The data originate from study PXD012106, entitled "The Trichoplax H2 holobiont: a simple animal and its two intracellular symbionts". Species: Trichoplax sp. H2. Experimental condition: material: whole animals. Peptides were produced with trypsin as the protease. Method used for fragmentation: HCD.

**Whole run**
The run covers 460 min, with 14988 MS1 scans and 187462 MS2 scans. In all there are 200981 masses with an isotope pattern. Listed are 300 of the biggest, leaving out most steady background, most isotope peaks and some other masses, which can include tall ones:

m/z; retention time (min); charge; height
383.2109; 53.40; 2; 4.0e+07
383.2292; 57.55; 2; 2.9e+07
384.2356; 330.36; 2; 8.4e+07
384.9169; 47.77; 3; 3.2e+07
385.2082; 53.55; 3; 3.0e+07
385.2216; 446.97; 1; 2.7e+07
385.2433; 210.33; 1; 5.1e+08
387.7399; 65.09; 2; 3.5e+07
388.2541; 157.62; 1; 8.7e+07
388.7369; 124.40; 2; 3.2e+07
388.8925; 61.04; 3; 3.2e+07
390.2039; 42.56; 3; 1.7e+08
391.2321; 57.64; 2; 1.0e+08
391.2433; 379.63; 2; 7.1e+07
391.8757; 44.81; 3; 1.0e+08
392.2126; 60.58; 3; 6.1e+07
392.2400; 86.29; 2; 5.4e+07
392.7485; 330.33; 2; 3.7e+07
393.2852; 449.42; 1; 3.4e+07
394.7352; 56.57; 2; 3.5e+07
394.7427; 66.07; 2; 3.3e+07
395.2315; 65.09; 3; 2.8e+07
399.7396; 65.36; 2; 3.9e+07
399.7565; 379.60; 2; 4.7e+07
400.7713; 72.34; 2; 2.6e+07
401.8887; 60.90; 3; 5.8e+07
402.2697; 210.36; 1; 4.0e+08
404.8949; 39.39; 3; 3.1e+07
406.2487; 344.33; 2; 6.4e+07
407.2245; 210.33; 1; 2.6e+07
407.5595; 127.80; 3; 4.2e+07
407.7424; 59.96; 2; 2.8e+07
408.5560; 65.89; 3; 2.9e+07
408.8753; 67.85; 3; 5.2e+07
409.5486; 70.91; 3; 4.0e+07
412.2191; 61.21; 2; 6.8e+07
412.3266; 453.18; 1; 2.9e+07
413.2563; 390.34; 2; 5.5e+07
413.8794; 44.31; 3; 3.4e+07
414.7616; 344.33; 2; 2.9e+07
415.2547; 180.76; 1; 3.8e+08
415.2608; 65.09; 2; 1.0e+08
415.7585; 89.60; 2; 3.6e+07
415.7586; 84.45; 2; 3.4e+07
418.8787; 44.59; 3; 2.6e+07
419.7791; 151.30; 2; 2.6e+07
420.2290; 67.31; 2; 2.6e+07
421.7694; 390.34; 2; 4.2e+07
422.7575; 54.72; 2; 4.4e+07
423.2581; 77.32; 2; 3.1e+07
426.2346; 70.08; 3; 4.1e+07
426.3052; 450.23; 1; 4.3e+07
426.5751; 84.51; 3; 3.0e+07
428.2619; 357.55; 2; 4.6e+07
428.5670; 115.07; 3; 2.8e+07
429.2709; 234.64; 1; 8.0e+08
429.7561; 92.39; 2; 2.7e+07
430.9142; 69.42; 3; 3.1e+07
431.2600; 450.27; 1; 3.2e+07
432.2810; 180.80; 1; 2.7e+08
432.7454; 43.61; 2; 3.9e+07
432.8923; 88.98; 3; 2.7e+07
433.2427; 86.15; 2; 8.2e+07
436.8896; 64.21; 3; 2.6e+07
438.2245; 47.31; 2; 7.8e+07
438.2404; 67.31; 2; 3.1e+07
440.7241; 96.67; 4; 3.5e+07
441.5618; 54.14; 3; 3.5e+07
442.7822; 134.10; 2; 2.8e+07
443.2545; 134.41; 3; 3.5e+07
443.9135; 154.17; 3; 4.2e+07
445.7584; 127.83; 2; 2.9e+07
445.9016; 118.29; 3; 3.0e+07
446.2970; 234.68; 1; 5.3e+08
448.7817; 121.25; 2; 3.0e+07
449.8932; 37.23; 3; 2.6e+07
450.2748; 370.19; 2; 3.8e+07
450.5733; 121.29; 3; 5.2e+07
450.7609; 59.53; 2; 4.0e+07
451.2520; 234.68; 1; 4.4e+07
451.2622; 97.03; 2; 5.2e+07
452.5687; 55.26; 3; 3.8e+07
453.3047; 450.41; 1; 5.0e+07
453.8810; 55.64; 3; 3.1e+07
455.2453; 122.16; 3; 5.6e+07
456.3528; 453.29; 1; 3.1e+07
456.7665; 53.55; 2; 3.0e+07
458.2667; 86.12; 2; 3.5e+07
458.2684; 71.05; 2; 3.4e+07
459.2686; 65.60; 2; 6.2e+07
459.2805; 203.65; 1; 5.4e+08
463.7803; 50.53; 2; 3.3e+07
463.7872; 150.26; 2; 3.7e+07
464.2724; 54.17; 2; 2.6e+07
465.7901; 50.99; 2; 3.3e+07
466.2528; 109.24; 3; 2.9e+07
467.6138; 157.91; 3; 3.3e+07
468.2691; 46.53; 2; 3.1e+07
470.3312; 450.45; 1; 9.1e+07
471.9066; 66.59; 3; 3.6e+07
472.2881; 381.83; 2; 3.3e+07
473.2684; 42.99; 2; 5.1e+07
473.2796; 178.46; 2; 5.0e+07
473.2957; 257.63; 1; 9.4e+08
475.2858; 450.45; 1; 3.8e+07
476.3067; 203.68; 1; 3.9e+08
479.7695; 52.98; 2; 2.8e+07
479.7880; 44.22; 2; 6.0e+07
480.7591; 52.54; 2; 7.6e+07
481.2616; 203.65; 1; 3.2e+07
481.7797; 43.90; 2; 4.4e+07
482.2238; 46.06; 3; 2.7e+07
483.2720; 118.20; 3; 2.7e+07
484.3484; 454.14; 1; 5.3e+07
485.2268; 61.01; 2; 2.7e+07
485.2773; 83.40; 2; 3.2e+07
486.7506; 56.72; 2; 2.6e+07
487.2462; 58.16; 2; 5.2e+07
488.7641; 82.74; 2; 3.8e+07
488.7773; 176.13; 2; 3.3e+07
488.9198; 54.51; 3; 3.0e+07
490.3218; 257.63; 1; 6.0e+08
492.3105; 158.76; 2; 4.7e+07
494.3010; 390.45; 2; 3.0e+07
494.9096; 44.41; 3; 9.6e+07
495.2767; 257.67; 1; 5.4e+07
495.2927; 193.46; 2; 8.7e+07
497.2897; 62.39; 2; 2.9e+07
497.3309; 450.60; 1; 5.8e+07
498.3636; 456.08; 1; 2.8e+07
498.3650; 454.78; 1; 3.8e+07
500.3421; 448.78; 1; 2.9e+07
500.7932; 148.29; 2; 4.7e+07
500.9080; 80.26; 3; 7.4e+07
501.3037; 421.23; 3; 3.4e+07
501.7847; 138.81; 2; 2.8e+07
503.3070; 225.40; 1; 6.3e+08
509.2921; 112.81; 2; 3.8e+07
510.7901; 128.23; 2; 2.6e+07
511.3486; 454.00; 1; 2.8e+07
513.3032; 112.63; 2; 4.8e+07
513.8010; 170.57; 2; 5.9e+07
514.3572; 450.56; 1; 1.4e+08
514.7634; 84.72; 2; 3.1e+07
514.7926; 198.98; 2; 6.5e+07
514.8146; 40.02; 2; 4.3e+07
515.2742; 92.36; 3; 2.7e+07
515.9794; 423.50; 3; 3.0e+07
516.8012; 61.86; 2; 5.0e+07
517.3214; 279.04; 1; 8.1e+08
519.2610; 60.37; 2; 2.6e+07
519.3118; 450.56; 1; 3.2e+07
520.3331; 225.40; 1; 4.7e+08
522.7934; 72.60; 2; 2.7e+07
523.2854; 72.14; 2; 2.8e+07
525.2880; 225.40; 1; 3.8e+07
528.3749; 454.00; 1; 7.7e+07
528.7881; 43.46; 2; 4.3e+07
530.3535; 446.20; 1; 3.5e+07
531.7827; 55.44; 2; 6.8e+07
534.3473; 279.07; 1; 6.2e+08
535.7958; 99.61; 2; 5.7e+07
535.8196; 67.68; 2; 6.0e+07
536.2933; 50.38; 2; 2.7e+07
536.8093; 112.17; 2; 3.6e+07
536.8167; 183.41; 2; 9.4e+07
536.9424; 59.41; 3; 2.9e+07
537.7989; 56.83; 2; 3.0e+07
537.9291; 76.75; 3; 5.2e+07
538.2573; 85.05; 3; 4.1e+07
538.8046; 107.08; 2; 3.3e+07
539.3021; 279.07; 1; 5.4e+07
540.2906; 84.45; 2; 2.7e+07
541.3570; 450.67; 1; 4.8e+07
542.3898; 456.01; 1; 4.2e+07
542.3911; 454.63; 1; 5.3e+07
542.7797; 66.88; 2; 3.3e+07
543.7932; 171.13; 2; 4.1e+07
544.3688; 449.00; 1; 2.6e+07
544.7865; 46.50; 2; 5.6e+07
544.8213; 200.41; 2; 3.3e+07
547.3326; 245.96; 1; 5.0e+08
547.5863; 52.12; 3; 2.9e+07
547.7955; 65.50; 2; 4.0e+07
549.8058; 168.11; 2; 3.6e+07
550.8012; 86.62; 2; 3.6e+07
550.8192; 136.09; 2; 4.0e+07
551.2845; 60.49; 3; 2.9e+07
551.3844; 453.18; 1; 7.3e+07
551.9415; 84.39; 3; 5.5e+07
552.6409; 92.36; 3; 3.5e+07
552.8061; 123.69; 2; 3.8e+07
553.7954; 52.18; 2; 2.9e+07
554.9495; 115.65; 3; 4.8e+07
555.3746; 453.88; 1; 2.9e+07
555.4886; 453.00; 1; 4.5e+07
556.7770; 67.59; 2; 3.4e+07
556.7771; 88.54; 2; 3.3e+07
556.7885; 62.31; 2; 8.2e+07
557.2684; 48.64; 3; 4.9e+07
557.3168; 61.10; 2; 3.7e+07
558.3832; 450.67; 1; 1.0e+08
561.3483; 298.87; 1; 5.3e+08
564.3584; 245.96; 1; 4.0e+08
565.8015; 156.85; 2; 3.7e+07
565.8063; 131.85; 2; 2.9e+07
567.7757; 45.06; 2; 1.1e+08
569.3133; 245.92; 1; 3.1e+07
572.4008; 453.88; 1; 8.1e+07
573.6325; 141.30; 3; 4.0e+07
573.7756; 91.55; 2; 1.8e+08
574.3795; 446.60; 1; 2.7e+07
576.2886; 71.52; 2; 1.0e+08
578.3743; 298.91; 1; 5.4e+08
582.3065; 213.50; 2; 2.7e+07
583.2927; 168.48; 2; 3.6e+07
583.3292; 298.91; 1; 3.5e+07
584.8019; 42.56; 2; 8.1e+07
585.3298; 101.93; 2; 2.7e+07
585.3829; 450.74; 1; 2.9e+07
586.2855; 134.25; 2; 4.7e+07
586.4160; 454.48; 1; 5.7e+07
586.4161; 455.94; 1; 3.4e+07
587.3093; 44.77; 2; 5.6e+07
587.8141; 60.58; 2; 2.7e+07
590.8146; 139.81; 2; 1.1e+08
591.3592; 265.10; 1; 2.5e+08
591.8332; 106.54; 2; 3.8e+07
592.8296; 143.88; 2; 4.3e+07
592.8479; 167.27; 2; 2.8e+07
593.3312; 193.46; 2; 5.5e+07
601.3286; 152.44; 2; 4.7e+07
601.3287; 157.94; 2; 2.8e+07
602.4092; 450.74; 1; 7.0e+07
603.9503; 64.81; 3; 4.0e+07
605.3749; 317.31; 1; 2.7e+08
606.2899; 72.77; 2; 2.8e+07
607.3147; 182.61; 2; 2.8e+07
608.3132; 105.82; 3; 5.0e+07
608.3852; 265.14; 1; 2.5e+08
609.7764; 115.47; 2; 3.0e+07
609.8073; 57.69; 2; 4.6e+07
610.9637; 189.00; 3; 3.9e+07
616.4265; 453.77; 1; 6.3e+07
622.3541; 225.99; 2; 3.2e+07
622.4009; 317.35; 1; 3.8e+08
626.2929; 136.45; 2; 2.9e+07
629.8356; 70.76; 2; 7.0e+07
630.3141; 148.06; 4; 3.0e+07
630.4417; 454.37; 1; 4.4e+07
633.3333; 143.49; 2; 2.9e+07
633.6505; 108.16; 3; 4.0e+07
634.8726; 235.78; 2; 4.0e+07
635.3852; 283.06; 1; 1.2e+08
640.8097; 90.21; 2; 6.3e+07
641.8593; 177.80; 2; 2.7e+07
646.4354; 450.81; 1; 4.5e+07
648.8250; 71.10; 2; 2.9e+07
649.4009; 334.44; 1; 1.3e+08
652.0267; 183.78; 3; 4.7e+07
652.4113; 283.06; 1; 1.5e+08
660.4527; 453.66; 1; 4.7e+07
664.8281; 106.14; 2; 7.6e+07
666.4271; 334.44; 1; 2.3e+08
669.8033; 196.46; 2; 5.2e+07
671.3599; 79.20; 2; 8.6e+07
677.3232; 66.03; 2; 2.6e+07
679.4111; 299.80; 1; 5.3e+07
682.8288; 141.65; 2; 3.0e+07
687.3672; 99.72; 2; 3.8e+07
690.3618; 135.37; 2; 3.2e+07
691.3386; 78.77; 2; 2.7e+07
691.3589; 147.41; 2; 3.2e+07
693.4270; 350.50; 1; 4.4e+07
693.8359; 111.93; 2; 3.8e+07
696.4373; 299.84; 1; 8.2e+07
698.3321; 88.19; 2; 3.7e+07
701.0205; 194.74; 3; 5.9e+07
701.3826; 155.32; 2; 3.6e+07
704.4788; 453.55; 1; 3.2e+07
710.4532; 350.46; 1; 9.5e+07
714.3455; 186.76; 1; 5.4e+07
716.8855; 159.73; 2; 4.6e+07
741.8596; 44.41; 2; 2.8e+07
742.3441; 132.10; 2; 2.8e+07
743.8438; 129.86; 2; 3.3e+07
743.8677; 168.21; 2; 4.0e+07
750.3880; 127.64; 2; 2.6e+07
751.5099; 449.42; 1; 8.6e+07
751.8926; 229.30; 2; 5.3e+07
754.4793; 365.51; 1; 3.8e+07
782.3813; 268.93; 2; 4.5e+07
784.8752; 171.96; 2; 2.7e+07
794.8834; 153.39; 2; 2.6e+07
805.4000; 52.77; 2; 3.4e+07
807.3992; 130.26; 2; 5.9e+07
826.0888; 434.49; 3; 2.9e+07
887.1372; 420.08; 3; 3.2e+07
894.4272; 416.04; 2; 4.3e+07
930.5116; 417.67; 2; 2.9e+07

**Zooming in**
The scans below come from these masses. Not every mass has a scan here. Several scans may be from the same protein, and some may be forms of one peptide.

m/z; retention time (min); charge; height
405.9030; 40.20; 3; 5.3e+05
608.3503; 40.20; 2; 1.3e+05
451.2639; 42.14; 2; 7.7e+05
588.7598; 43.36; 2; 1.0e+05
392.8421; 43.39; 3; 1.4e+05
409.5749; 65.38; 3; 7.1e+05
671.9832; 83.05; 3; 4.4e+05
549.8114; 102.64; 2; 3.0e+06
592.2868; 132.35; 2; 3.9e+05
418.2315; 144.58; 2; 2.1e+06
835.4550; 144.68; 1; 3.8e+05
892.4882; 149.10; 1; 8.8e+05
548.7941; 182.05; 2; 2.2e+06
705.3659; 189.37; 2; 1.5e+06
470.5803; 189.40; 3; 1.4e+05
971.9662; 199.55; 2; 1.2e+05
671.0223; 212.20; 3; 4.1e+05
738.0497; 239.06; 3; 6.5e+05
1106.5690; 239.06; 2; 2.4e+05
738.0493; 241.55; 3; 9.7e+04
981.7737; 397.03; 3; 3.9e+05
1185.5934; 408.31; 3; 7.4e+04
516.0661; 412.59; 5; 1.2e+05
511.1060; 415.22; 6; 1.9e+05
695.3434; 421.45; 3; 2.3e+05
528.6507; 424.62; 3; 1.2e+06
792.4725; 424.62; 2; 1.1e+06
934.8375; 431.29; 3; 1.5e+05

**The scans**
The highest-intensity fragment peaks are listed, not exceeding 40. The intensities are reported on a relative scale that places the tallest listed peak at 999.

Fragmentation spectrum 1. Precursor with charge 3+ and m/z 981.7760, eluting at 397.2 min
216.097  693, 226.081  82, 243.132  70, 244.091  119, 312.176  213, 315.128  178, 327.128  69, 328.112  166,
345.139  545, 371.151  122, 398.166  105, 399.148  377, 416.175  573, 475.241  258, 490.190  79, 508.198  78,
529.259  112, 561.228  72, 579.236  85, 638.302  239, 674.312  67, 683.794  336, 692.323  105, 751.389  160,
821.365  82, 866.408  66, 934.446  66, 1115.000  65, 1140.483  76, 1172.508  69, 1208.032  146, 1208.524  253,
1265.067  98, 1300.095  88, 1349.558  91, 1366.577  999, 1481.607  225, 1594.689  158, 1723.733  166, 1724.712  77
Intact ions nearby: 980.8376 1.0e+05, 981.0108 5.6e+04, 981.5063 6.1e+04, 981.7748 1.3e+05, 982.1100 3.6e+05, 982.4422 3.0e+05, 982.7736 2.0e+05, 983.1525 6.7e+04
Peak annotations:
| m/z | ion |
|---|---|
| 312.176 | y2 +HR |
| 475.241 | y3 +Y |
| 638.302 | y4 +Y |
| 751.389 | y5 +I |
| 866.408 | y6 +D |
| 1140.483 | y8 +NC[Carbamidomethyl] |
| 1366.577 | y10 +PE |
| 683.794 | y10^2 |
| 1481.607 | y11 +D |
| 1594.689 | y12 +L |
| 1723.733 | y13 +E |
| 1115.000 | y18^2 |
| 1172.508 | y19^2 +D |
| 1208.032 | y20^2 +A |
| 1300.095 | y22^2 +AI |
| 216.097 | b2 +TN |
| 345.139 | b3 +E |
| 416.175 | b4 +A |
| 529.259 | b5 +I |
| 1349.558 | y10-17 |
| 327.128 | b3-18 |
| 328.112 | b3-17 |
| 398.166 | b4-18 |
| 399.148 | b4-17 |
| 226.081 | NE-18 internal |
| 243.132 | LE internal |
| 244.091 | NE internal |
| 315.128 | NEA internal |
| 1208.524 | y20^2 iso1 |
Best hit: TNEAIADFSSALELDPENC[Carbamidomethyl]DIYYHR
How sure: confident, 99%
Not ruled out: nothing close

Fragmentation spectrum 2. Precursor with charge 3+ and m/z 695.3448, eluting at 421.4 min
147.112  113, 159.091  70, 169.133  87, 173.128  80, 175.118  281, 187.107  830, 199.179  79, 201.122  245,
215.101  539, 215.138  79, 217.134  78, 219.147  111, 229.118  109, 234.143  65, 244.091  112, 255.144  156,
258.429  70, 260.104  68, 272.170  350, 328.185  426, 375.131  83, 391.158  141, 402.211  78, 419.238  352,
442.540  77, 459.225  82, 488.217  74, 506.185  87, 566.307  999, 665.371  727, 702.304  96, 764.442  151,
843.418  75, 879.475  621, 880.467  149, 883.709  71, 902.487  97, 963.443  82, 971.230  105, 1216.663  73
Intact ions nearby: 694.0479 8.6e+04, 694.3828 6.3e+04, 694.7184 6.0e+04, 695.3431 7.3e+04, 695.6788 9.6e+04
Peak annotations:
| m/z | ion |
|---|---|
| 175.118 | y1 +R |
| 272.170 | y2 +P |
| 419.238 | y3 +F |
| 566.307 | y4 +F |
| 665.371 | y5 +V |
| 764.442 | y6 +V |
| 879.475 | y7 +D |
| 215.101 | b2 +DV |
| 328.185 | b3 +L |
| 459.225 | b4 +M |
| 702.304 | b6 +QD |
| 255.144 | y2-17 |
| 402.211 | y3-17 |
| 187.107 | a2 |
| 201.122 | DI-28 internal |
| 229.118 | DI internal |
| 244.091 | QD internal |
| 260.104 | MQ internal |
| 375.131 | MQD internal |
| 391.158 | QDF internal |
| 488.217 | LMQD internal |
| 506.185 | DFQD internal |
Best hit: DVLMQDFQDIDVVFFPR
How sure: confident, 99%
Not ruled out: nothing close

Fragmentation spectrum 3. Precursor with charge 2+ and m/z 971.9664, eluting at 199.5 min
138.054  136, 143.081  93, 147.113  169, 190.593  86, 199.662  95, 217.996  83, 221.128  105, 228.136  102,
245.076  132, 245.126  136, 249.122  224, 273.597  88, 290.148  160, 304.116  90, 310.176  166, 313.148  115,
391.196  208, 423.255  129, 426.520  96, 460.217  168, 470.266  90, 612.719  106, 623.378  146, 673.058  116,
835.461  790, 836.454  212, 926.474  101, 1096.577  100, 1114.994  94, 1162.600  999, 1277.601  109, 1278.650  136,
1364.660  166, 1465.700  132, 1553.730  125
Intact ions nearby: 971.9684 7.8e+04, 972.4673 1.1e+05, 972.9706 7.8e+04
Peak annotations:
| m/z | ion |
|---|---|
| 147.113 | y1 +K |
| 310.176 | y2 +Y |
| 423.255 | y3 +I |
| 623.378 | y5 +SI |
| 835.461 | y7 +PD |
| 1162.600 | y10 +PTE |
| 1277.601 | y11 +D |
| 1364.660 | y12 +S |
| 1465.700 | y13 +T |
| 143.081 | b2 +AA |
| 290.148 | b3 +F |
| 391.196 | b4 +T |
| 460.217 | b5-18 |
| 221.128 | FT-28 internal |
| 249.122 | FT internal |
| 304.116 | TSD internal |
Best hit: AAFTSTSDPTEPDSIIYK
How sure: confident, 99%
Not ruled out: nothing close

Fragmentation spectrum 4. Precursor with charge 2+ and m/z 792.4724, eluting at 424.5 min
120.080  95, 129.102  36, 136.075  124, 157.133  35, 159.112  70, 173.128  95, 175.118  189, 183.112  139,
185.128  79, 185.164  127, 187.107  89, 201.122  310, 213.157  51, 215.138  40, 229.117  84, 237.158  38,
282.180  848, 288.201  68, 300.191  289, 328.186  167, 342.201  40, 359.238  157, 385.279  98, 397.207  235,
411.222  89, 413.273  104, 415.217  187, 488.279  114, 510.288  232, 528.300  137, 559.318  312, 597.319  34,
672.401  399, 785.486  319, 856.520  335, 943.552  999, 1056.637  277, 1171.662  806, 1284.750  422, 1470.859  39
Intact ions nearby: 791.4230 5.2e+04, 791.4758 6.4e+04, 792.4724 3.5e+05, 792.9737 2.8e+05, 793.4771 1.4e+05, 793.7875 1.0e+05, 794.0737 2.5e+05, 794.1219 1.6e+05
Peak annotations:
| m/z | ion |
|---|---|
| 175.118 | y1 +R |
| 288.201 | y2 +I |
| 359.238 | y3 +A |
| 488.279 | y4 +E |
| 559.318 | y5 +A |
| 672.401 | y6 +L |
| 785.486 | y7 +I |
| 856.520 | y8 +A |
| 943.552 | y9 +S |
| 1056.637 | y10 +I |
| 1171.662 | y11 +D |
| 1284.750 | y12 +I |
| 201.122 | b2 +IS |
| 300.191 | b3 +V |
| 413.273 | b4 +I |
| 528.300 | b5 +D |
| 183.112 | b2-18 |
| 282.180 | b3-18 |
| 510.288 | b5-18 |
| 173.128 | a2 |
| 385.279 | a4 |
| 157.133 | AI-28 internal |
| 159.112 | SV-28 internal |
| 185.128 | AI internal |
| 185.164 | VI-28 internal |
| 187.107 | SV internal |
| 213.157 | VI internal |
| 229.117 | ID internal |
| 328.186 | VID internal |
| 342.201 | IDI internal |
| 415.217 | SVID internal |
Best hit: ISVIDISAILAEAIR
How sure: confident, 99%
Not ruled out: nothing close

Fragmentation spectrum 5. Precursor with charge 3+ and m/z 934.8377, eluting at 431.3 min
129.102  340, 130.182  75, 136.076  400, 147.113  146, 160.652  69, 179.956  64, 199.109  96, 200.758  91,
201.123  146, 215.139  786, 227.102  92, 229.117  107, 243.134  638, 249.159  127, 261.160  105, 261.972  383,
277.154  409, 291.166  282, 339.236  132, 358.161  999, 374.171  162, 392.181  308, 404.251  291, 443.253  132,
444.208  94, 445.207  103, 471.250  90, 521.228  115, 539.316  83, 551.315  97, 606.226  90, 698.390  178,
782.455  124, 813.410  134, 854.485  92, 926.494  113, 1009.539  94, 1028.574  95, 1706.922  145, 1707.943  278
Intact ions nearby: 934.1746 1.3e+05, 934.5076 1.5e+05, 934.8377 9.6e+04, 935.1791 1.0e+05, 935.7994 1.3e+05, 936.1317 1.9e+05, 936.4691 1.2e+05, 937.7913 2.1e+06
Peak annotations:
| m/z | ion |
|---|---|
| 147.113 | y1 +K |
| 291.166 | y3 +SG |
| 551.315 | b4 |
| 698.390 | b12^2 |
| 1707.943 | b15 +LQA |
| 854.485 | b15^2 |
| 129.102 | y1-18 |
Best hit: KHVWGRVISFANLQAQAFAHIHSGK
How sure: possible, 60%
Not ruled out: nothing close

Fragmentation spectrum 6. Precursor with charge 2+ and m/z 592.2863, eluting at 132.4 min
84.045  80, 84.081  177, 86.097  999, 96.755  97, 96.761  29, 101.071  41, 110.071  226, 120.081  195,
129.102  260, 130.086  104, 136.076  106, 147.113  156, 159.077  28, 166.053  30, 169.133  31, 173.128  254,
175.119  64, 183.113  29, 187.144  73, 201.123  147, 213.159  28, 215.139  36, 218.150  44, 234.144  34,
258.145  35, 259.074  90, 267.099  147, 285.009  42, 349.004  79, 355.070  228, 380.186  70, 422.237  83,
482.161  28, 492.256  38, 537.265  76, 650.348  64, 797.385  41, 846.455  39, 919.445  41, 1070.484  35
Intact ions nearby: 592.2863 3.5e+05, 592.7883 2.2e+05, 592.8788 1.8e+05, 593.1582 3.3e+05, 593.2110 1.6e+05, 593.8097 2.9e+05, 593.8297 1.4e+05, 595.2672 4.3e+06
Peak annotations:
| m/z | ion |
|---|---|
| 147.113 | y1 +K |
| 422.237 | y3 +FQ |
| 537.265 | y4 +D |
| 650.348 | y5 +L |
| 797.385 | y6 +M[Oxidation] |
| 1070.484 | y9 +SDA |
| 201.123 | b2 +LS |
| 129.102 | y1-18 |
| 130.086 | y1-17 |
| 258.145 | y2-17 |
| 919.445 | y8-64 |
| 183.113 | b2-18 |
| 173.128 | a2 |
| 84.045 | imm(Q-17) |
| 84.081 | imm(K-17) |
| 86.097 | imm(L/I) |
| 101.071 | imm(Q) |
| 120.081 | imm(F) |
Best hit: LSDAM[Oxidation]LDFQK
How sure: confident, 99%
Not ruled out: nothing close

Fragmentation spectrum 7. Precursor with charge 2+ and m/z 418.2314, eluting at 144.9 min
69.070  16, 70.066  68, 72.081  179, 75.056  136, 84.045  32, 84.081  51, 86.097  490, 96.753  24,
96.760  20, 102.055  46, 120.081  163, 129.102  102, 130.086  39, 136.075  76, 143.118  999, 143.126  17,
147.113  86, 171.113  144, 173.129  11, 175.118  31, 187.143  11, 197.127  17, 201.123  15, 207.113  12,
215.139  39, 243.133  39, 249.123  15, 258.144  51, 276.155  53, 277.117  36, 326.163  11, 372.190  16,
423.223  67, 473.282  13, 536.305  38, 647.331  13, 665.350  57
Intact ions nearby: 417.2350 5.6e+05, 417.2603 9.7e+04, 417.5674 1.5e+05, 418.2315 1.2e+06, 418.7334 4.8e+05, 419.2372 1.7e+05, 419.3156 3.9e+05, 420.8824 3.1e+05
Peak annotations:
| m/z | ion |
|---|---|
| 147.113 | y1 +K |
| 276.155 | y2 +E |
| 423.223 | y3 +F |
| 536.305 | y4 +L |
| 665.350 | y5 +E |
| 171.113 | b2 +GI |
| 129.102 | y1-18 |
| 130.086 | y1-17 |
| 258.144 | y2-18 |
| 143.118 | a2 |
| 215.139 | IE-28 internal |
| 243.133 | IE internal |
| 249.123 | FE-28 internal |
| 277.117 | FE internal |
| 84.045 | imm(E-18) |
| 84.081 | imm(K-17) |
| 86.097 | imm(L/I) |
| 102.055 | imm(E) |
| 120.081 | imm(F) |
Best hit: GIELFEK
How sure: confident, 99%
Not ruled out: nothing close

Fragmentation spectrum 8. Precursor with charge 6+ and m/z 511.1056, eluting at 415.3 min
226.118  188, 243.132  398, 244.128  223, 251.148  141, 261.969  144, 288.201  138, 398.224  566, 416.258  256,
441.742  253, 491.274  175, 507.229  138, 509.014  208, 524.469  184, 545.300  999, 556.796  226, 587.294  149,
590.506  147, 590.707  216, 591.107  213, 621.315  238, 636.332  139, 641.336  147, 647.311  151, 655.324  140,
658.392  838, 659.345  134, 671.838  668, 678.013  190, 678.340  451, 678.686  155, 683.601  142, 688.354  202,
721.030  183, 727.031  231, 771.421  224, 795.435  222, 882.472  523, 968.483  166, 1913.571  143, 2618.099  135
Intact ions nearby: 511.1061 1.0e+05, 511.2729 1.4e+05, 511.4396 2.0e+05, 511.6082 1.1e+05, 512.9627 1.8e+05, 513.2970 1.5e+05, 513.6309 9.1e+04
Peak annotations: no assignments
Best hit: no confident match

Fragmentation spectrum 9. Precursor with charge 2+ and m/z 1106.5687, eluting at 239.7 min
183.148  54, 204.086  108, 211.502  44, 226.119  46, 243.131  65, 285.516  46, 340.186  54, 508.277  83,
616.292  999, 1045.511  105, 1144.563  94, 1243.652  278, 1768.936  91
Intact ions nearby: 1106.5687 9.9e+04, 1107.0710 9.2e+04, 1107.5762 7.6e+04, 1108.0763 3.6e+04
Peak annotations:
| m/z | ion |
|---|---|
| 616.292 | y5 |
| 1045.511 | y9 |
| 1144.563 | y10 +V |
| 1243.652 | y11 +V |
| 1768.936 | y16 |
| 243.131 | b2 +LE |
| 226.119 | PQ internal |
| 340.186 | PIE internal |
Best hit: LENSPIESVVVTNTIPQEDK
How sure: probable, 90%
Not ruled out: nothing close

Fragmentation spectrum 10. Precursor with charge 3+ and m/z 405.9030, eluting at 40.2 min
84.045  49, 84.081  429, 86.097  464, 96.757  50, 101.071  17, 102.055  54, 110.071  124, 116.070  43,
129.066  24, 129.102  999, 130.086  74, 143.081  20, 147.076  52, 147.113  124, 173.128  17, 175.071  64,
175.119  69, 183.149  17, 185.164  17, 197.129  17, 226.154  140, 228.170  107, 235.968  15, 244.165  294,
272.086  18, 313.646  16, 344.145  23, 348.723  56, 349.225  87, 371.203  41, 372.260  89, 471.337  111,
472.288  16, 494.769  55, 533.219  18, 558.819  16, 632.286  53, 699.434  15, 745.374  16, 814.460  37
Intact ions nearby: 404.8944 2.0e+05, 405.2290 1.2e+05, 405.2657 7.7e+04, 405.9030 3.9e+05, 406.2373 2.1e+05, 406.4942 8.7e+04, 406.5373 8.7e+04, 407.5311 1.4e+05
Peak annotations:
| m/z | ion |
|---|---|
| 147.113 | y1 +K |
| 244.165 | y2 +P |
| 372.260 | y3 +K |
| 471.337 | y4 +V |
| 699.434 | y6 +DI |
| 814.460 | y7 +D |
| 494.769 | y9^2 +SS |
| 558.819 | y10^2 +K |
| 228.170 | b2 +VK |
| 632.286 | b6 |
| 745.374 | b7 +I |
| 129.102 | y1-18 |
| 130.086 | y1-17 |
| 226.154 | y2-18 |
| 344.145 | DDI internal |
| 84.081 | imm(K-17) |
| 86.097 | imm(L/I) |
Best hit: VKSSDDIVKPK
How sure: confident, 99%
Not ruled out: nothing close

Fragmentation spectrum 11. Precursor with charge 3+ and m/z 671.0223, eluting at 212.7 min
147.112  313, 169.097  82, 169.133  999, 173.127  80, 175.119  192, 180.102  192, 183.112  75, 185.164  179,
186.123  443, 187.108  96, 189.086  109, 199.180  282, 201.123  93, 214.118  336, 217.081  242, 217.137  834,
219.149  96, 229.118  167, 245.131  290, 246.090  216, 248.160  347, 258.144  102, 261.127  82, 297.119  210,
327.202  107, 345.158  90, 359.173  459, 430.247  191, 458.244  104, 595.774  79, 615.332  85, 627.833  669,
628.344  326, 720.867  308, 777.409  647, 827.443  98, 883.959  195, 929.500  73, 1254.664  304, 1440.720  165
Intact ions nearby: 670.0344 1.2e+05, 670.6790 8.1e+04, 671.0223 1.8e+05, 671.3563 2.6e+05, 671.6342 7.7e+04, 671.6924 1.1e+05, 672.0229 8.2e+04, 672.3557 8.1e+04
Peak annotations: no assignments
Best hit: no confident match

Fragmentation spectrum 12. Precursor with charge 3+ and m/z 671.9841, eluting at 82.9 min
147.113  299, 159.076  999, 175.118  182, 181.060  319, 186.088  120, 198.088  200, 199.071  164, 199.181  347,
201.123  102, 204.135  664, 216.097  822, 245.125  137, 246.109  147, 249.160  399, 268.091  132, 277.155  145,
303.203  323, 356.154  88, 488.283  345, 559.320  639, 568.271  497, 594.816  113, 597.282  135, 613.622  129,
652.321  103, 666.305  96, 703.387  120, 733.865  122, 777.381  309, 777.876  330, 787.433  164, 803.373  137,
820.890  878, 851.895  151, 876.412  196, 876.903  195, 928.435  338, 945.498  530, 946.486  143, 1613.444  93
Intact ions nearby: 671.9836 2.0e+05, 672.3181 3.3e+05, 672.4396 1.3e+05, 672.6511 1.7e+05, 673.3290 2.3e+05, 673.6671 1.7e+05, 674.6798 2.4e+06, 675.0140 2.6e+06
Peak annotations:
| m/z | ion |
|---|---|
| 147.113 | y1 +K |
| 204.135 | y2 +G |
| 303.203 | y3 +V |
| 488.283 | y5 +GQ |
| 559.320 | y6 +A |
| 787.433 | y8 +DI |
| 945.498 | y10 +GT |
| 594.816 | y12^2 +DK |
| 652.321 | y13^2 +D |
| 733.865 | y14^2 +Y |
| 777.381 | y15^2 +S |
| 820.890 | y16^2 +S |
| 928.435 | y18^2 +SQ |
| 159.076 | b2 +SA |
| 246.109 | b3 +S |
| 876.412 | y17-17^2 |
| 356.154 | b4-18 |
| 666.305 | parent-17^3 |
| 186.088 | GQ internal |
| 198.088 | SQ-18 internal |
| 216.097 | SQ internal |
| 777.876 | y15^2 iso1 |
Best hit: SASQSSYDDKGTDIAGQVGK
How sure: confident, 99%
Not ruled out: nothing close

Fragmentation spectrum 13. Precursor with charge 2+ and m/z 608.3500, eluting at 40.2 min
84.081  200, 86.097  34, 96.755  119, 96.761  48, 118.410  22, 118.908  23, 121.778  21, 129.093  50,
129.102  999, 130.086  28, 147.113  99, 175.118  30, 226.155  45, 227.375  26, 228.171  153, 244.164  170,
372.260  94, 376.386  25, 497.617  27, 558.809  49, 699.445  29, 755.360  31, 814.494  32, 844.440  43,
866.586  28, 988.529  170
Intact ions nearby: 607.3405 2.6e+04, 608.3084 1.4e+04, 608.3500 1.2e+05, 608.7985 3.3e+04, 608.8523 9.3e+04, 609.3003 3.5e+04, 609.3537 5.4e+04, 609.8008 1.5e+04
The same neutral mass as scan 10, in a different charge state and at about the same time. Recurring here: scan 10's b2, y1, y2, y3 and y6.
Peak annotations:
| m/z | ion |
|---|---|
| 147.113 | y1 +K |
| 244.164 | y2 +P |
| 372.260 | y3 +K |
| 699.445 | y6 +DIV |
| 988.529 | y9 +SSD |
| 228.171 | b2 +VK |
| 844.440 | b8 |
| 129.102 | y1-18 |
| 130.086 | y1-17 |
| 226.155 | y2-18 |
| 84.081 | imm(K-17) |
| 86.097 | imm(L/I) |
Best hit: VKSSDDIVKPK
How sure: confident, 99%
Not ruled out: nothing close

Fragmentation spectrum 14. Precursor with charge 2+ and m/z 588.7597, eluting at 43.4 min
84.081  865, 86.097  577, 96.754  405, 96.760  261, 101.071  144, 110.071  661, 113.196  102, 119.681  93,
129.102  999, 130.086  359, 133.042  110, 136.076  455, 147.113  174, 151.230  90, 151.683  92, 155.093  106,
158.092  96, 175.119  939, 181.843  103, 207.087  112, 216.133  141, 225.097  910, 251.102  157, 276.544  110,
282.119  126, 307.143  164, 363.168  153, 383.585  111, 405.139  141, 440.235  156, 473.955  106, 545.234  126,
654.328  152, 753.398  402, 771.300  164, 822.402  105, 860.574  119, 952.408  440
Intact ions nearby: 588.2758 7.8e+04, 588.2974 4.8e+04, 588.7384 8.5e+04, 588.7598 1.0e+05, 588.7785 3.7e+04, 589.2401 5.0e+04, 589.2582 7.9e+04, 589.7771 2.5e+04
Peak annotations:
| m/z | ion |
|---|---|
| 147.113 | y1 +K |
| 307.143 | y2 +C[Carbamidomethyl] |
| 952.408 | y8 |
| 545.234 | y9^2 +H |
| 225.097 | b2 +SH |
| 282.119 | b3 +G |
| 771.300 | b7 |
| 129.102 | y1-18 |
| 130.086 | y1-17 |
| 207.087 | b2-18 |
| 84.081 | imm(K-17) |
| 86.097 | imm(L/I) |
| 110.071 | imm(H) |
| 133.042 | imm(C(cam)) |
Best hit: SHGLSC[Carbamidomethyl]EVC[Carbamidomethyl]K
How sure: confident, 99%
Not ruled out: nothing close

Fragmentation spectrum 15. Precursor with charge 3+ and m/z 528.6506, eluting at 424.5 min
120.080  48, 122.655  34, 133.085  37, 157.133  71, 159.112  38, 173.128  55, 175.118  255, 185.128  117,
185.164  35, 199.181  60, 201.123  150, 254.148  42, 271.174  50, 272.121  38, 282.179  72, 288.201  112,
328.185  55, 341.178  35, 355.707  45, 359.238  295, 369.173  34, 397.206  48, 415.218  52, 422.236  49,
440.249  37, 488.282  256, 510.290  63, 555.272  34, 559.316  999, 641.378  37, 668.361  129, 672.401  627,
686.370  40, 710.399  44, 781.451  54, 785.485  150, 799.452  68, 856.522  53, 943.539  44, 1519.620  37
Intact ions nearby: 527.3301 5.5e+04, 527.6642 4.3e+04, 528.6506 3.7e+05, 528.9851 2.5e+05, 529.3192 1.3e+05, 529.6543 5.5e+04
Same neutral mass as scan 4, at another charge and at about the same time. The peaks in common include that scan's y1, y2, y3, y4, y5, y6, y7 and y8.
Peak annotations:
| m/z | ion |
|---|---|
| 175.118 | y1 +R |
| 288.201 | y2 +I |
| 359.238 | y3 +A |
| 488.282 | y4 +E |
| 559.316 | y5 +A |
| 672.401 | y6 +L |
| 785.485 | y7 +I |
| 856.522 | y8 +A |
| 201.123 | b2 +IS |
| 641.378 | b6 |
| 799.452 | b8 +SA |
| 271.174 | y2-17 |
| 282.179 | b3-18 |
| 510.290 | b5-18 |
| 710.399 | b7-18 |
| 173.128 | a2 |
| 157.133 | AI-28 internal |
| 185.128 | AI internal |
| 272.121 | AEA internal |
| 328.185 | VID internal |
| 415.218 | SVID internal |
Best hit: ISVIDISAILAEAIR
How sure: confident, 98%
Not ruled out: nothing close

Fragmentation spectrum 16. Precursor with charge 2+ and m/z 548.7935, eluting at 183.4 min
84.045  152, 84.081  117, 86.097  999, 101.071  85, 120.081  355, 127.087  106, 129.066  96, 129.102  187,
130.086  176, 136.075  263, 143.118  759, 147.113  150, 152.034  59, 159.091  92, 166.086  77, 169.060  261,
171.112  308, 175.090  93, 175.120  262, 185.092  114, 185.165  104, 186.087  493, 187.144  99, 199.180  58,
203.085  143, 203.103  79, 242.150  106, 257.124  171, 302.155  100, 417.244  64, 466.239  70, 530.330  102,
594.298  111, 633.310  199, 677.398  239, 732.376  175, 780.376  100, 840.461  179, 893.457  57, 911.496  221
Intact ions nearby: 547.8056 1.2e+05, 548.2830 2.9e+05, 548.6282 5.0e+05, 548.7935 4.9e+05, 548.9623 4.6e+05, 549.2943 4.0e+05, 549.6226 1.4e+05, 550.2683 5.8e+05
Peak annotations:
| m/z | ion |
|---|---|
| 175.120 | y1 +R |
| 417.244 | y3 +LE |
| 530.330 | y4 +L |
| 677.398 | y5 +F |
| 840.461 | y6 +Y |
| 911.496 | y7 +A |
| 186.087 | b2 +GQ |
| 257.124 | b3 +A |
| 169.060 | b2-17 |
| 84.045 | imm(E-18) |
| 86.097 | imm(L/I) |
| 101.071 | imm(Q) |
| 120.081 | imm(F) |
| 136.075 | imm(Y) |
Best hit: GQAYFLLER
How sure: confident, 99%
Not ruled out: nothing close

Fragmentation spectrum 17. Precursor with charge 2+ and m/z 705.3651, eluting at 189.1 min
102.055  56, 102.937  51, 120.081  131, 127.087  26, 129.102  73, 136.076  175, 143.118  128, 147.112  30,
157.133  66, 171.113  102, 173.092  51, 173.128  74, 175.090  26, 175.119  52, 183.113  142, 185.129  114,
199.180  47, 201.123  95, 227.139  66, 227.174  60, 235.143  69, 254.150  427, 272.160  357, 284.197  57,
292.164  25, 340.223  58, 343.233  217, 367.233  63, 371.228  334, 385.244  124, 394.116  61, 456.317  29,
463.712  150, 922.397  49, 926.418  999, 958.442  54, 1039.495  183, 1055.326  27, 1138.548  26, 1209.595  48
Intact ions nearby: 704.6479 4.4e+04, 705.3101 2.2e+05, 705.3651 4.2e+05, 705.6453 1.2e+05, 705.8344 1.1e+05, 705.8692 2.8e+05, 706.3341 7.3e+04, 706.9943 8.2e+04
Peak annotations:
| m/z | ion |
|---|---|
| 175.119 | y1 +R |
| 926.418 | y7 |
| 463.712 | y7^2 |
| 1039.495 | y8 +I |
| 201.123 | b2 +VT |
| 272.160 | b3 +A |
| 371.228 | b4 +V |
| 183.113 | b2-18 |
| 254.150 | b3-18 |
| 173.128 | a2 |
| 343.233 | a4 |
| 143.118 | AV-28 internal |
| 171.113 | AV internal |
| 173.092 | TA internal |
| 284.197 | AVI internal |
| 385.244 | TAVI internal |
| 136.076 | imm(Y) |
Best hit: VTAVIPC[Carbamidomethyl]YPYAR
How sure: probable, 90%
Not ruled out: nothing close

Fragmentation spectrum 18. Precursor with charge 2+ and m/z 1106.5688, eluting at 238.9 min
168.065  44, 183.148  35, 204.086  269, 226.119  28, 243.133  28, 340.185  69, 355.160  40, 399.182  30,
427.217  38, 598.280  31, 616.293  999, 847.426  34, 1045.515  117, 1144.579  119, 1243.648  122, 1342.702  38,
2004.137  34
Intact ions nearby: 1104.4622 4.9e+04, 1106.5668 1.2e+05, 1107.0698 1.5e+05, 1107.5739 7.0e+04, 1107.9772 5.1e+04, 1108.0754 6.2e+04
The same precursor as scan 9. The peaks in common include that scan's b2, y5, y9, y10 and y11.
Peak annotations:
| m/z | ion |
|---|---|
| 616.293 | y5 |
| 1045.515 | y9 |
| 1144.579 | y10 +V |
| 1243.648 | y11 +V |
| 1342.702 | y12 +V |
| 243.133 | b2 +LE |
| 598.280 | y5-18 |
| 226.119 | PQ internal |
| 340.185 | PIE internal |
| 355.160 | PQE internal |
| 427.217 | SPIE internal |
Best hit: LENSPIESVVVTNTIPQEDK
How sure: probable, 90%
Not ruled out: nothing close

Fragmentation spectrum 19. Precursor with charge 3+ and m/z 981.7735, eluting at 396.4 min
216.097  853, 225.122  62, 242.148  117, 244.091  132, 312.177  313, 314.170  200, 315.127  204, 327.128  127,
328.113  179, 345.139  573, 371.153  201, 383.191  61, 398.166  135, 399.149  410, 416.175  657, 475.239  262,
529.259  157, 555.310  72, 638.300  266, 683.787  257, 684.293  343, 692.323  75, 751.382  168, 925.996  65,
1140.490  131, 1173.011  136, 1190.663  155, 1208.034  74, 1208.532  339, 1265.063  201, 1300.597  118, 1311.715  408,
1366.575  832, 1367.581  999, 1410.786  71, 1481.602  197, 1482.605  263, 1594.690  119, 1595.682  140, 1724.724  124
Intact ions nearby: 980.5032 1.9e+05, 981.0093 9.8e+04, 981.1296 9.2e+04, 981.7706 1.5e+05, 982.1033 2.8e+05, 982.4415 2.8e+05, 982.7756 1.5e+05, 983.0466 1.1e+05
Same precursor as scan 1. Shared peaks include that scan's y4, y5, y8, y10, y10^2, y11, y12 and y20^2.
Peak annotations:
| m/z | ion |
|---|---|
| 312.177 | y2 +HR |
| 475.239 | y3 +Y |
| 638.300 | y4 +Y |
| 751.382 | y5 +I |
| 1140.490 | y8 +NC[Carbamidomethyl]D |
| 1366.575 | y10 +PE |
| 683.787 | y10^2 |
| 1481.602 | y11 +D |
| 1594.690 | y12 +L |
| 1208.034 | y20^2 |
| 216.097 | b2 +TN |
| 345.139 | b3 +E |
| 416.175 | b4 +A |
| 529.259 | b5 +I |
| 327.128 | b3-18 |
| 328.113 | b3-17 |
| 398.166 | b4-18 |
| 399.149 | b4-17 |
| 244.091 | NE internal |
| 314.170 | EAI internal |
| 315.127 | NEA internal |
| 684.293 | y10^2 iso1 |
| 1367.581 | y10 iso1 |
| 1482.605 | y11 iso1 |
| 1595.682 | y12 iso1 |
Best hit: TNEAIADFSSALELDPENC[Carbamidomethyl]DIYYHR
How sure: confident, 99%
Not ruled out: nothing close

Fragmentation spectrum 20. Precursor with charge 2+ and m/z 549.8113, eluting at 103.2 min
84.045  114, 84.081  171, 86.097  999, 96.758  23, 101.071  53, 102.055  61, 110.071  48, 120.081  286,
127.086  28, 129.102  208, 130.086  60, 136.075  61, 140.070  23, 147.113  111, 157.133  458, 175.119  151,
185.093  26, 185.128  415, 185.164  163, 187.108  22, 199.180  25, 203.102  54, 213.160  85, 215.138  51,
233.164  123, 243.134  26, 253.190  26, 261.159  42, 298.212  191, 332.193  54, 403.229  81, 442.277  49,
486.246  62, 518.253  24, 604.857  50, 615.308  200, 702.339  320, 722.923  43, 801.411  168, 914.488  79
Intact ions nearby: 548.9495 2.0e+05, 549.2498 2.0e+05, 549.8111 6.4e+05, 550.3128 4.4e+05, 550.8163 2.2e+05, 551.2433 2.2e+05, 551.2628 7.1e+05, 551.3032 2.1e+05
Peak annotations:
| m/z | ion |
|---|---|
| 147.113 | y1 +K |
| 332.193 | y4 +GGA |
| 403.229 | y5 +A |
| 518.253 | y6 +D |
| 615.308 | y7 +P |
| 702.339 | y8 +S |
| 801.411 | y9 +V |
| 914.488 | y10 +I |
| 185.128 | b2 +AI |
| 298.212 | b3 +I |
| 129.102 | y1-18 |
| 130.086 | y1-17 |
| 157.133 | a2 |
| 185.093 | SP internal |
| 185.164 | IV-28 internal |
| 187.108 | VS internal |
| 213.160 | IV internal |
| 84.081 | imm(K-17) |
| 86.097 | imm(L/I) |
Best hit: AIIVSPDAGGAK
How sure: confident, 99%
Not ruled out: nothing close

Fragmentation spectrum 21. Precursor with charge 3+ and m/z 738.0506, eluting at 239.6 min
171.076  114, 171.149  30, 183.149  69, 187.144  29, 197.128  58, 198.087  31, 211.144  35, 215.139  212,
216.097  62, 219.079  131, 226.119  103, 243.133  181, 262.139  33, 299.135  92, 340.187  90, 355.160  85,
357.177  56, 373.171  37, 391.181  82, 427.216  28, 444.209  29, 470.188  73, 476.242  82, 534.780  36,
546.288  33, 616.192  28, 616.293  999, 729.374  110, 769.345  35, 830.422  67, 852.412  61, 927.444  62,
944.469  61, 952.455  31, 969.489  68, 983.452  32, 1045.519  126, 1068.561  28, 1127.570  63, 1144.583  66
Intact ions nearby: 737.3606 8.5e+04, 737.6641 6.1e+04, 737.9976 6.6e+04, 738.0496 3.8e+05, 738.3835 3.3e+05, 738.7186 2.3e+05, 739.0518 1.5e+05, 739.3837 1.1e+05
The same neutral mass as scan 18, in a different charge state. Shared peaks include scan 18's b2, y5, y9 and y10.
Peak annotations:
| m/z | ion |
|---|---|
| 262.139 | y2 +DK |
| 391.181 | y3 +E |
| 616.293 | y5 +PQ |
| 729.374 | y6 +I |
| 830.422 | y7 +T |
| 944.469 | y8 +N |
| 1045.519 | y9 +T |
| 1144.583 | y10 +V |
| 243.133 | b2 +LE |
| 357.177 | b3 +N |
| 444.209 | b4 +S |
| 969.489 | b9 |
| 1068.561 | b10 +V |
| 373.171 | y3-18 |
| 927.444 | y8-17 |
| 852.412 | b8-18 |
| 952.455 | b9-17 |
| 215.139 | a2 |
| 183.149 | PI-28 internal |
| 198.087 | TN-18 internal |
| 211.144 | PI internal |
| 216.097 | TN internal |
| 226.119 | PQ internal |
| 299.135 | NSP internal |
| 340.187 | PIE internal |
| 355.160 | PQE internal |
| 427.216 | SPIE internal |
| 470.188 | PQED internal |
Best hit: LENSPIESVVVTNTIPQEDK
How sure: confident, 99%
Not ruled out: nothing close

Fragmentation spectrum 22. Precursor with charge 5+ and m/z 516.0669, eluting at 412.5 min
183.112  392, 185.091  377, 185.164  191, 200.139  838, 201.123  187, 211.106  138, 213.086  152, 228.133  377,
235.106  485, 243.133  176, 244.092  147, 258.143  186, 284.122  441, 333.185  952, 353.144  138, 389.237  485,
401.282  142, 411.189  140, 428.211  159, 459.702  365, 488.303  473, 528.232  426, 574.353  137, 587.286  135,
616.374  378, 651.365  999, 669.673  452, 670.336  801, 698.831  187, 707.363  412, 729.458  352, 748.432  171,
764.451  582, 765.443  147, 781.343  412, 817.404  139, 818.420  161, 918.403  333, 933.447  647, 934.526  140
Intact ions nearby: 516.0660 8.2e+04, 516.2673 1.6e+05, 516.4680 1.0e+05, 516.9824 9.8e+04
Peak annotations:
| m/z | ion |
|---|---|
| 333.185 | y3 +SAR |
| 781.343 | y7 |
| 918.403 | y8 +H |
| 459.702 | y8^2 |
| 528.232 | y9^2 +H |
| 698.831 | y12^2 +DLI |
| 669.673 | y17^3 |
| 707.363 | y18^3 +L |
| 228.133 | b2 +NL |
| 211.106 | b2-17 |
| 200.139 | a2 |
Best hit: NLNDLFRPPIDLIHHGDFESAR
How sure: probable, 90%
Not ruled out: nothing close

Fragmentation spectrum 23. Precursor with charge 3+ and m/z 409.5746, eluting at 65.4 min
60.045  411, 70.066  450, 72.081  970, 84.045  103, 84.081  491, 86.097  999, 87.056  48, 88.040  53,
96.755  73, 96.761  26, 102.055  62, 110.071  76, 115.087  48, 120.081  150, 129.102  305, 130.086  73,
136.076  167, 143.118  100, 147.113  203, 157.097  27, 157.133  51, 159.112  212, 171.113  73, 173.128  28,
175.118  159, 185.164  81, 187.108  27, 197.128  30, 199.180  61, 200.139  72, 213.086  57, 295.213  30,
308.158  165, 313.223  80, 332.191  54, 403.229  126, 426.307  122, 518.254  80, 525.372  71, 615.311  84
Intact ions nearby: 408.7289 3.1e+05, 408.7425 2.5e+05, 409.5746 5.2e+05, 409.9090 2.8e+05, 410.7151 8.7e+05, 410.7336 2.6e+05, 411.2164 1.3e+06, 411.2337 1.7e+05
Relative to scan 20, the neutral mass is about 128.09 Da heavier. Shared peaks include scan 20's y1, y4, y5, y6 and y7. Shifted by that mass: scan 20's b2 to 313.223 (b3 here), b3 to 426.307 (b4 here).
Peak annotations:
| m/z | ion |
|---|---|
| 147.113 | y1 +K |
| 332.191 | y4 +GGA |
| 403.229 | y5 +A |
| 518.254 | y6 +D |
| 615.311 | y7 +P |
| 308.158 | y7^2 |
| 200.139 | b2 +KA |
| 313.223 | b3 +I |
| 426.307 | b4 +I |
| 525.372 | b5 +V |
| 129.102 | y1-18 |
| 130.086 | y1-17 |
| 295.213 | b3-18 |
| 159.112 | VS-28 internal |
| 187.108 | VS internal |
| 213.086 | PD internal |
| 60.045 | imm(S) |
| 70.066 | imm(P) |
| 72.081 | imm(V) |
| 84.081 | imm(K-17) |
| 86.097 | imm(L/I) |
| 88.040 | imm(D) |
Best hit: KAIIVSPDAGGAK
How sure: confident, 99%
Not ruled out: nothing close

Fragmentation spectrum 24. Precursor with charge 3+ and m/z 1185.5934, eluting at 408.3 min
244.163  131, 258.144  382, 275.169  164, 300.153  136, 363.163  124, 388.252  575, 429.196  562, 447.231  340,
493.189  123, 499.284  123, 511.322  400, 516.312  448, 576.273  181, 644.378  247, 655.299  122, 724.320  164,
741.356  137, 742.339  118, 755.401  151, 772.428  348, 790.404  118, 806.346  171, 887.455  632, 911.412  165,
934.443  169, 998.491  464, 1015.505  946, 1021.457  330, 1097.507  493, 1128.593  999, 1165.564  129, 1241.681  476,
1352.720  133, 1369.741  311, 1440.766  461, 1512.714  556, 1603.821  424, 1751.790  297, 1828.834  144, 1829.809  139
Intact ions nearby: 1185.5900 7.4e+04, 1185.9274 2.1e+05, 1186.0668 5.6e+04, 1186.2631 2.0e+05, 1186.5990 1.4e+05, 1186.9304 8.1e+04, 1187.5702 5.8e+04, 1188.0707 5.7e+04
Peak annotations:
| m/z | ion |
|---|---|
| 275.169 | y2 +QK |
| 388.252 | y3 +L |
| 516.312 | y4 +Q |
| 644.378 | y5 +Q |
| 772.428 | y6 +Q |
| 887.455 | y7 +D |
| 1015.505 | y8 +Q |
| 1128.593 | y9 +L |
| 1241.681 | y10 +I |
| 1369.741 | y11 +Q |
| 1440.766 | y12 +A |
| 1603.821 | y13 +Y |
| 493.189 | b4 |
| 806.346 | b7 +ALE |
| 934.443 | b8 +K |
| 1097.507 | b9 +Y |
| 1751.790 | b16 |
| 258.144 | y2-17 |
| 499.284 | y4-17 |
| 755.401 | y6-17 |
| 998.491 | y8-17 |
| 1352.720 | y11-17 |
| 911.412 | b17-17^2 |
| 300.153 | DAL internal |
| 363.163 | YAQ internal |
| 429.196 | EDAL internal |
Best hit: TFEDALEKYPNSADAVSLYAQILQDQQQLQK
How sure: confident, 99%
Not ruled out: nothing close

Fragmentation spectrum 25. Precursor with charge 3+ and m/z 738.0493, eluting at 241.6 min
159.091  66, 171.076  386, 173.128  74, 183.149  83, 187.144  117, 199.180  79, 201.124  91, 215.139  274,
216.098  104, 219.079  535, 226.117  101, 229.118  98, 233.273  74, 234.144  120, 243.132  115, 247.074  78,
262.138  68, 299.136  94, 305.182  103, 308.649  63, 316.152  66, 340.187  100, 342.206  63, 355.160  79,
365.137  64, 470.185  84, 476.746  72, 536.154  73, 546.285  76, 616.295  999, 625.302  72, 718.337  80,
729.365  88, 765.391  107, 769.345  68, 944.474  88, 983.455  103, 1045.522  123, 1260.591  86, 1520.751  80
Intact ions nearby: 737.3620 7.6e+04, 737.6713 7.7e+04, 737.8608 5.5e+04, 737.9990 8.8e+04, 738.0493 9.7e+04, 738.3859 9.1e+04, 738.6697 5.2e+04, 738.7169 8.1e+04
The same neutral mass as scan 18, at another charge, but 3 min later. The peaks in common include scan 18's b2, y5 and y9.
Peak annotations:
| m/z | ion |
|---|---|
| 262.138 | y2 +DK |
| 616.295 | y5 +PQE |
| 308.649 | y5^2 |
| 729.365 | y6 +I |
| 944.474 | y8 +NT |
| 1045.522 | y9 +T |
| 243.132 | b2 +LE |
| 765.391 | b7-18 |
| 215.139 | a2 |
| 299.136 | NSP internal |
| 340.187 | PIE internal |
| 355.160 | PQE internal |
| 470.185 | PQED internal |
Best hit: LENSPIESVVVTNTIPQEDK
How sure: probable, 90%
Not ruled out: nothing close

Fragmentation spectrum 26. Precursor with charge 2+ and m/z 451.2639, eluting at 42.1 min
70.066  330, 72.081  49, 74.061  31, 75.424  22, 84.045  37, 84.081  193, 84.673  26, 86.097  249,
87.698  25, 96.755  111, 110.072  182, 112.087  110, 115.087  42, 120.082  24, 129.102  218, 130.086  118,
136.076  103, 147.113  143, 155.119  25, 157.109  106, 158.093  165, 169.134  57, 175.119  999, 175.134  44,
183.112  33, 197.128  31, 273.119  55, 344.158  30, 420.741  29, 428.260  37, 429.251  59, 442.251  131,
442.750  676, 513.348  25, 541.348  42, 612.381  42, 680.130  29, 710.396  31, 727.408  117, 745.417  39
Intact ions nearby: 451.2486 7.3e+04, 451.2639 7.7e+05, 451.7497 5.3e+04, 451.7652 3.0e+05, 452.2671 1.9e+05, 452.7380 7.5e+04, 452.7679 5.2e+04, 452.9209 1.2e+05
Peak annotations:
| m/z | ion |
|---|---|
| 175.119 | y1 +R |
| 745.417 | y7 |
| 428.260 | b4 |
| 541.348 | b5 +I |
| 612.381 | b6 +A |
| 727.408 | b7 +D |
| 157.109 | y1-18 |
| 158.093 | y1-17 |
| 273.119 | y2-17 |
| 344.158 | y3-17 |
| 513.348 | a5 |
| 442.750 | parent-17^2 |
| 72.081 | imm(V) |
| 74.061 | imm(T) |
| 86.097 | imm(L/I) |
| 112.087 | imm(R-17) |
Best hit: RVTAIADR
How sure: probable, 85%
Not ruled out: nothing close

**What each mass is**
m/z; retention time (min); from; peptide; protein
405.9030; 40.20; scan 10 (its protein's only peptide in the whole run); VKSSDDIVKPK; Ribosome production factor 2 homolog (B3RWT3) (rests on one peptide)
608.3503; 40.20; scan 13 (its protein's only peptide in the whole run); VKSSDDIVKPK; Ribosome production factor 2 homolog (B3RWT3) (rests on one peptide)
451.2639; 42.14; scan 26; RVTAIADR; Ribose-phosphate pyrophosphokinase 2 (B3RXQ0)
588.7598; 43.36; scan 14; SHGLSC[Carbamidomethyl]EVC[Carbamidomethyl]K; Diacylglycerol kinase (B3RLL6)
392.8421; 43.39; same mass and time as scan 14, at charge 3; SHGLSC[Carbamidomethyl]EVC[Carbamidomethyl]K; Diacylglycerol kinase (B3RLL6)
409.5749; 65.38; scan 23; KAIIVSPDAGGAK; Ribose-phosphate pyrophosphokinase 2 (B3RXQ0)
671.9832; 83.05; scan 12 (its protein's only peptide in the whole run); SASQSSYDDKGTDIAGQVGK; Uncharacterized protein (B3RLP3) (rests on one peptide)
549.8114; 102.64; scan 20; AIIVSPDAGGAK; Ribose-phosphate pyrophosphokinase 2 (B3RXQ0)
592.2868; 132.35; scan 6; LSDAM[Oxidation]LDFQK; Uncharacterized protein (B3RTK8)
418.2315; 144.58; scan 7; GIELFEK; Uncharacterized protein (B3RTK8)
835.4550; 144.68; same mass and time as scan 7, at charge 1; GIELFEK; Uncharacterized protein (B3RTK8)
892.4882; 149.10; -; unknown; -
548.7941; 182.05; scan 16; GQAYFLLER; Uncharacterized protein (B3RTK8)
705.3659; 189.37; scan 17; VTAVIPC[Carbamidomethyl]YPYAR; Ribose-phosphate pyrophosphokinase 2 (B3RXQ0)
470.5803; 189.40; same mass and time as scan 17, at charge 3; VTAVIPC[Carbamidomethyl]YPYAR; Ribose-phosphate pyrophosphokinase 2 (B3RXQ0)
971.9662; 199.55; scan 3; AAFTSTSDPTEPDSIIYK; Diacylglycerol kinase (B3RLL6)
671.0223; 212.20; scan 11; unknown; -
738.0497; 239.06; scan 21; LENSPIESVVVTNTIPQEDK; Ribose-phosphate pyrophosphokinase 2 (B3RXQ0)
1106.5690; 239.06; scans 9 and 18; LENSPIESVVVTNTIPQEDK; Ribose-phosphate pyrophosphokinase 2 (B3RXQ0)
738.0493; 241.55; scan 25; LENSPIESVVVTNTIPQEDK; Ribose-phosphate pyrophosphokinase 2 (B3RXQ0)
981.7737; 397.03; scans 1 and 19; TNEAIADFSSALELDPENC[Carbamidomethyl]DIYYHR; Uncharacterized protein (B3RTK8)
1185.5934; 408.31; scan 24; TFEDALEKYPNSADAVSLYAQILQDQQQLQK; Uncharacterized protein (B3RTK8)
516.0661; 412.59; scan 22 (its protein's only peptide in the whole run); NLNDLFRPPIDLIHHGDFESAR; UBX domain-containing protein (B3RTK5) (rests on one peptide)
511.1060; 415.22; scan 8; unknown; -
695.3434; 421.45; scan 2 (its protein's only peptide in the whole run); DVLMQDFQDIDVVFFPR; PIPK domain-containing protein (B3RI05) (rests on one peptide)
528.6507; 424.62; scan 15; ISVIDISAILAEAIR; Ribose-phosphate pyrophosphokinase 2 (B3RXQ0)
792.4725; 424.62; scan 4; ISVIDISAILAEAIR; Ribose-phosphate pyrophosphokinase 2 (B3RXQ0)
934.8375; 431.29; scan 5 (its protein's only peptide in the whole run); KHVWGRVISFANLQAQAFAHIHSGK (uncertain); Uncharacterized protein (B3RJL1), if the peptide is right (rests on one peptide)

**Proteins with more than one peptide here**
- Scans 1, 6, 7, 16, 19 and 24: 5 peptides of Uncharacterized protein (TRIADDRAFT_24576, B3RTK8, Trichoplax adhaerens). These scans cover residues 341-384, 422-452 and 522-528 of its 567 residues.
- Scans 3 and 14: 2 peptides of Diacylglycerol kinase (TRIADDRAFT_52046, B3RLL6, Trichoplax adhaerens). These scans cover residues 90-99 and 409-426 of its 1082 residues.
- Scans 4, 9, 15, 17, 18, 20, 21, 23, 25 and 26: 6 peptides of Ribose-phosphate pyrophosphokinase 2 (TRIADDRAFT_25357, B3RXQ0, Trichoplax adhaerens). These scans cover residues 85-96, 166-186, 263-282 and 289-303 of its 320 residues.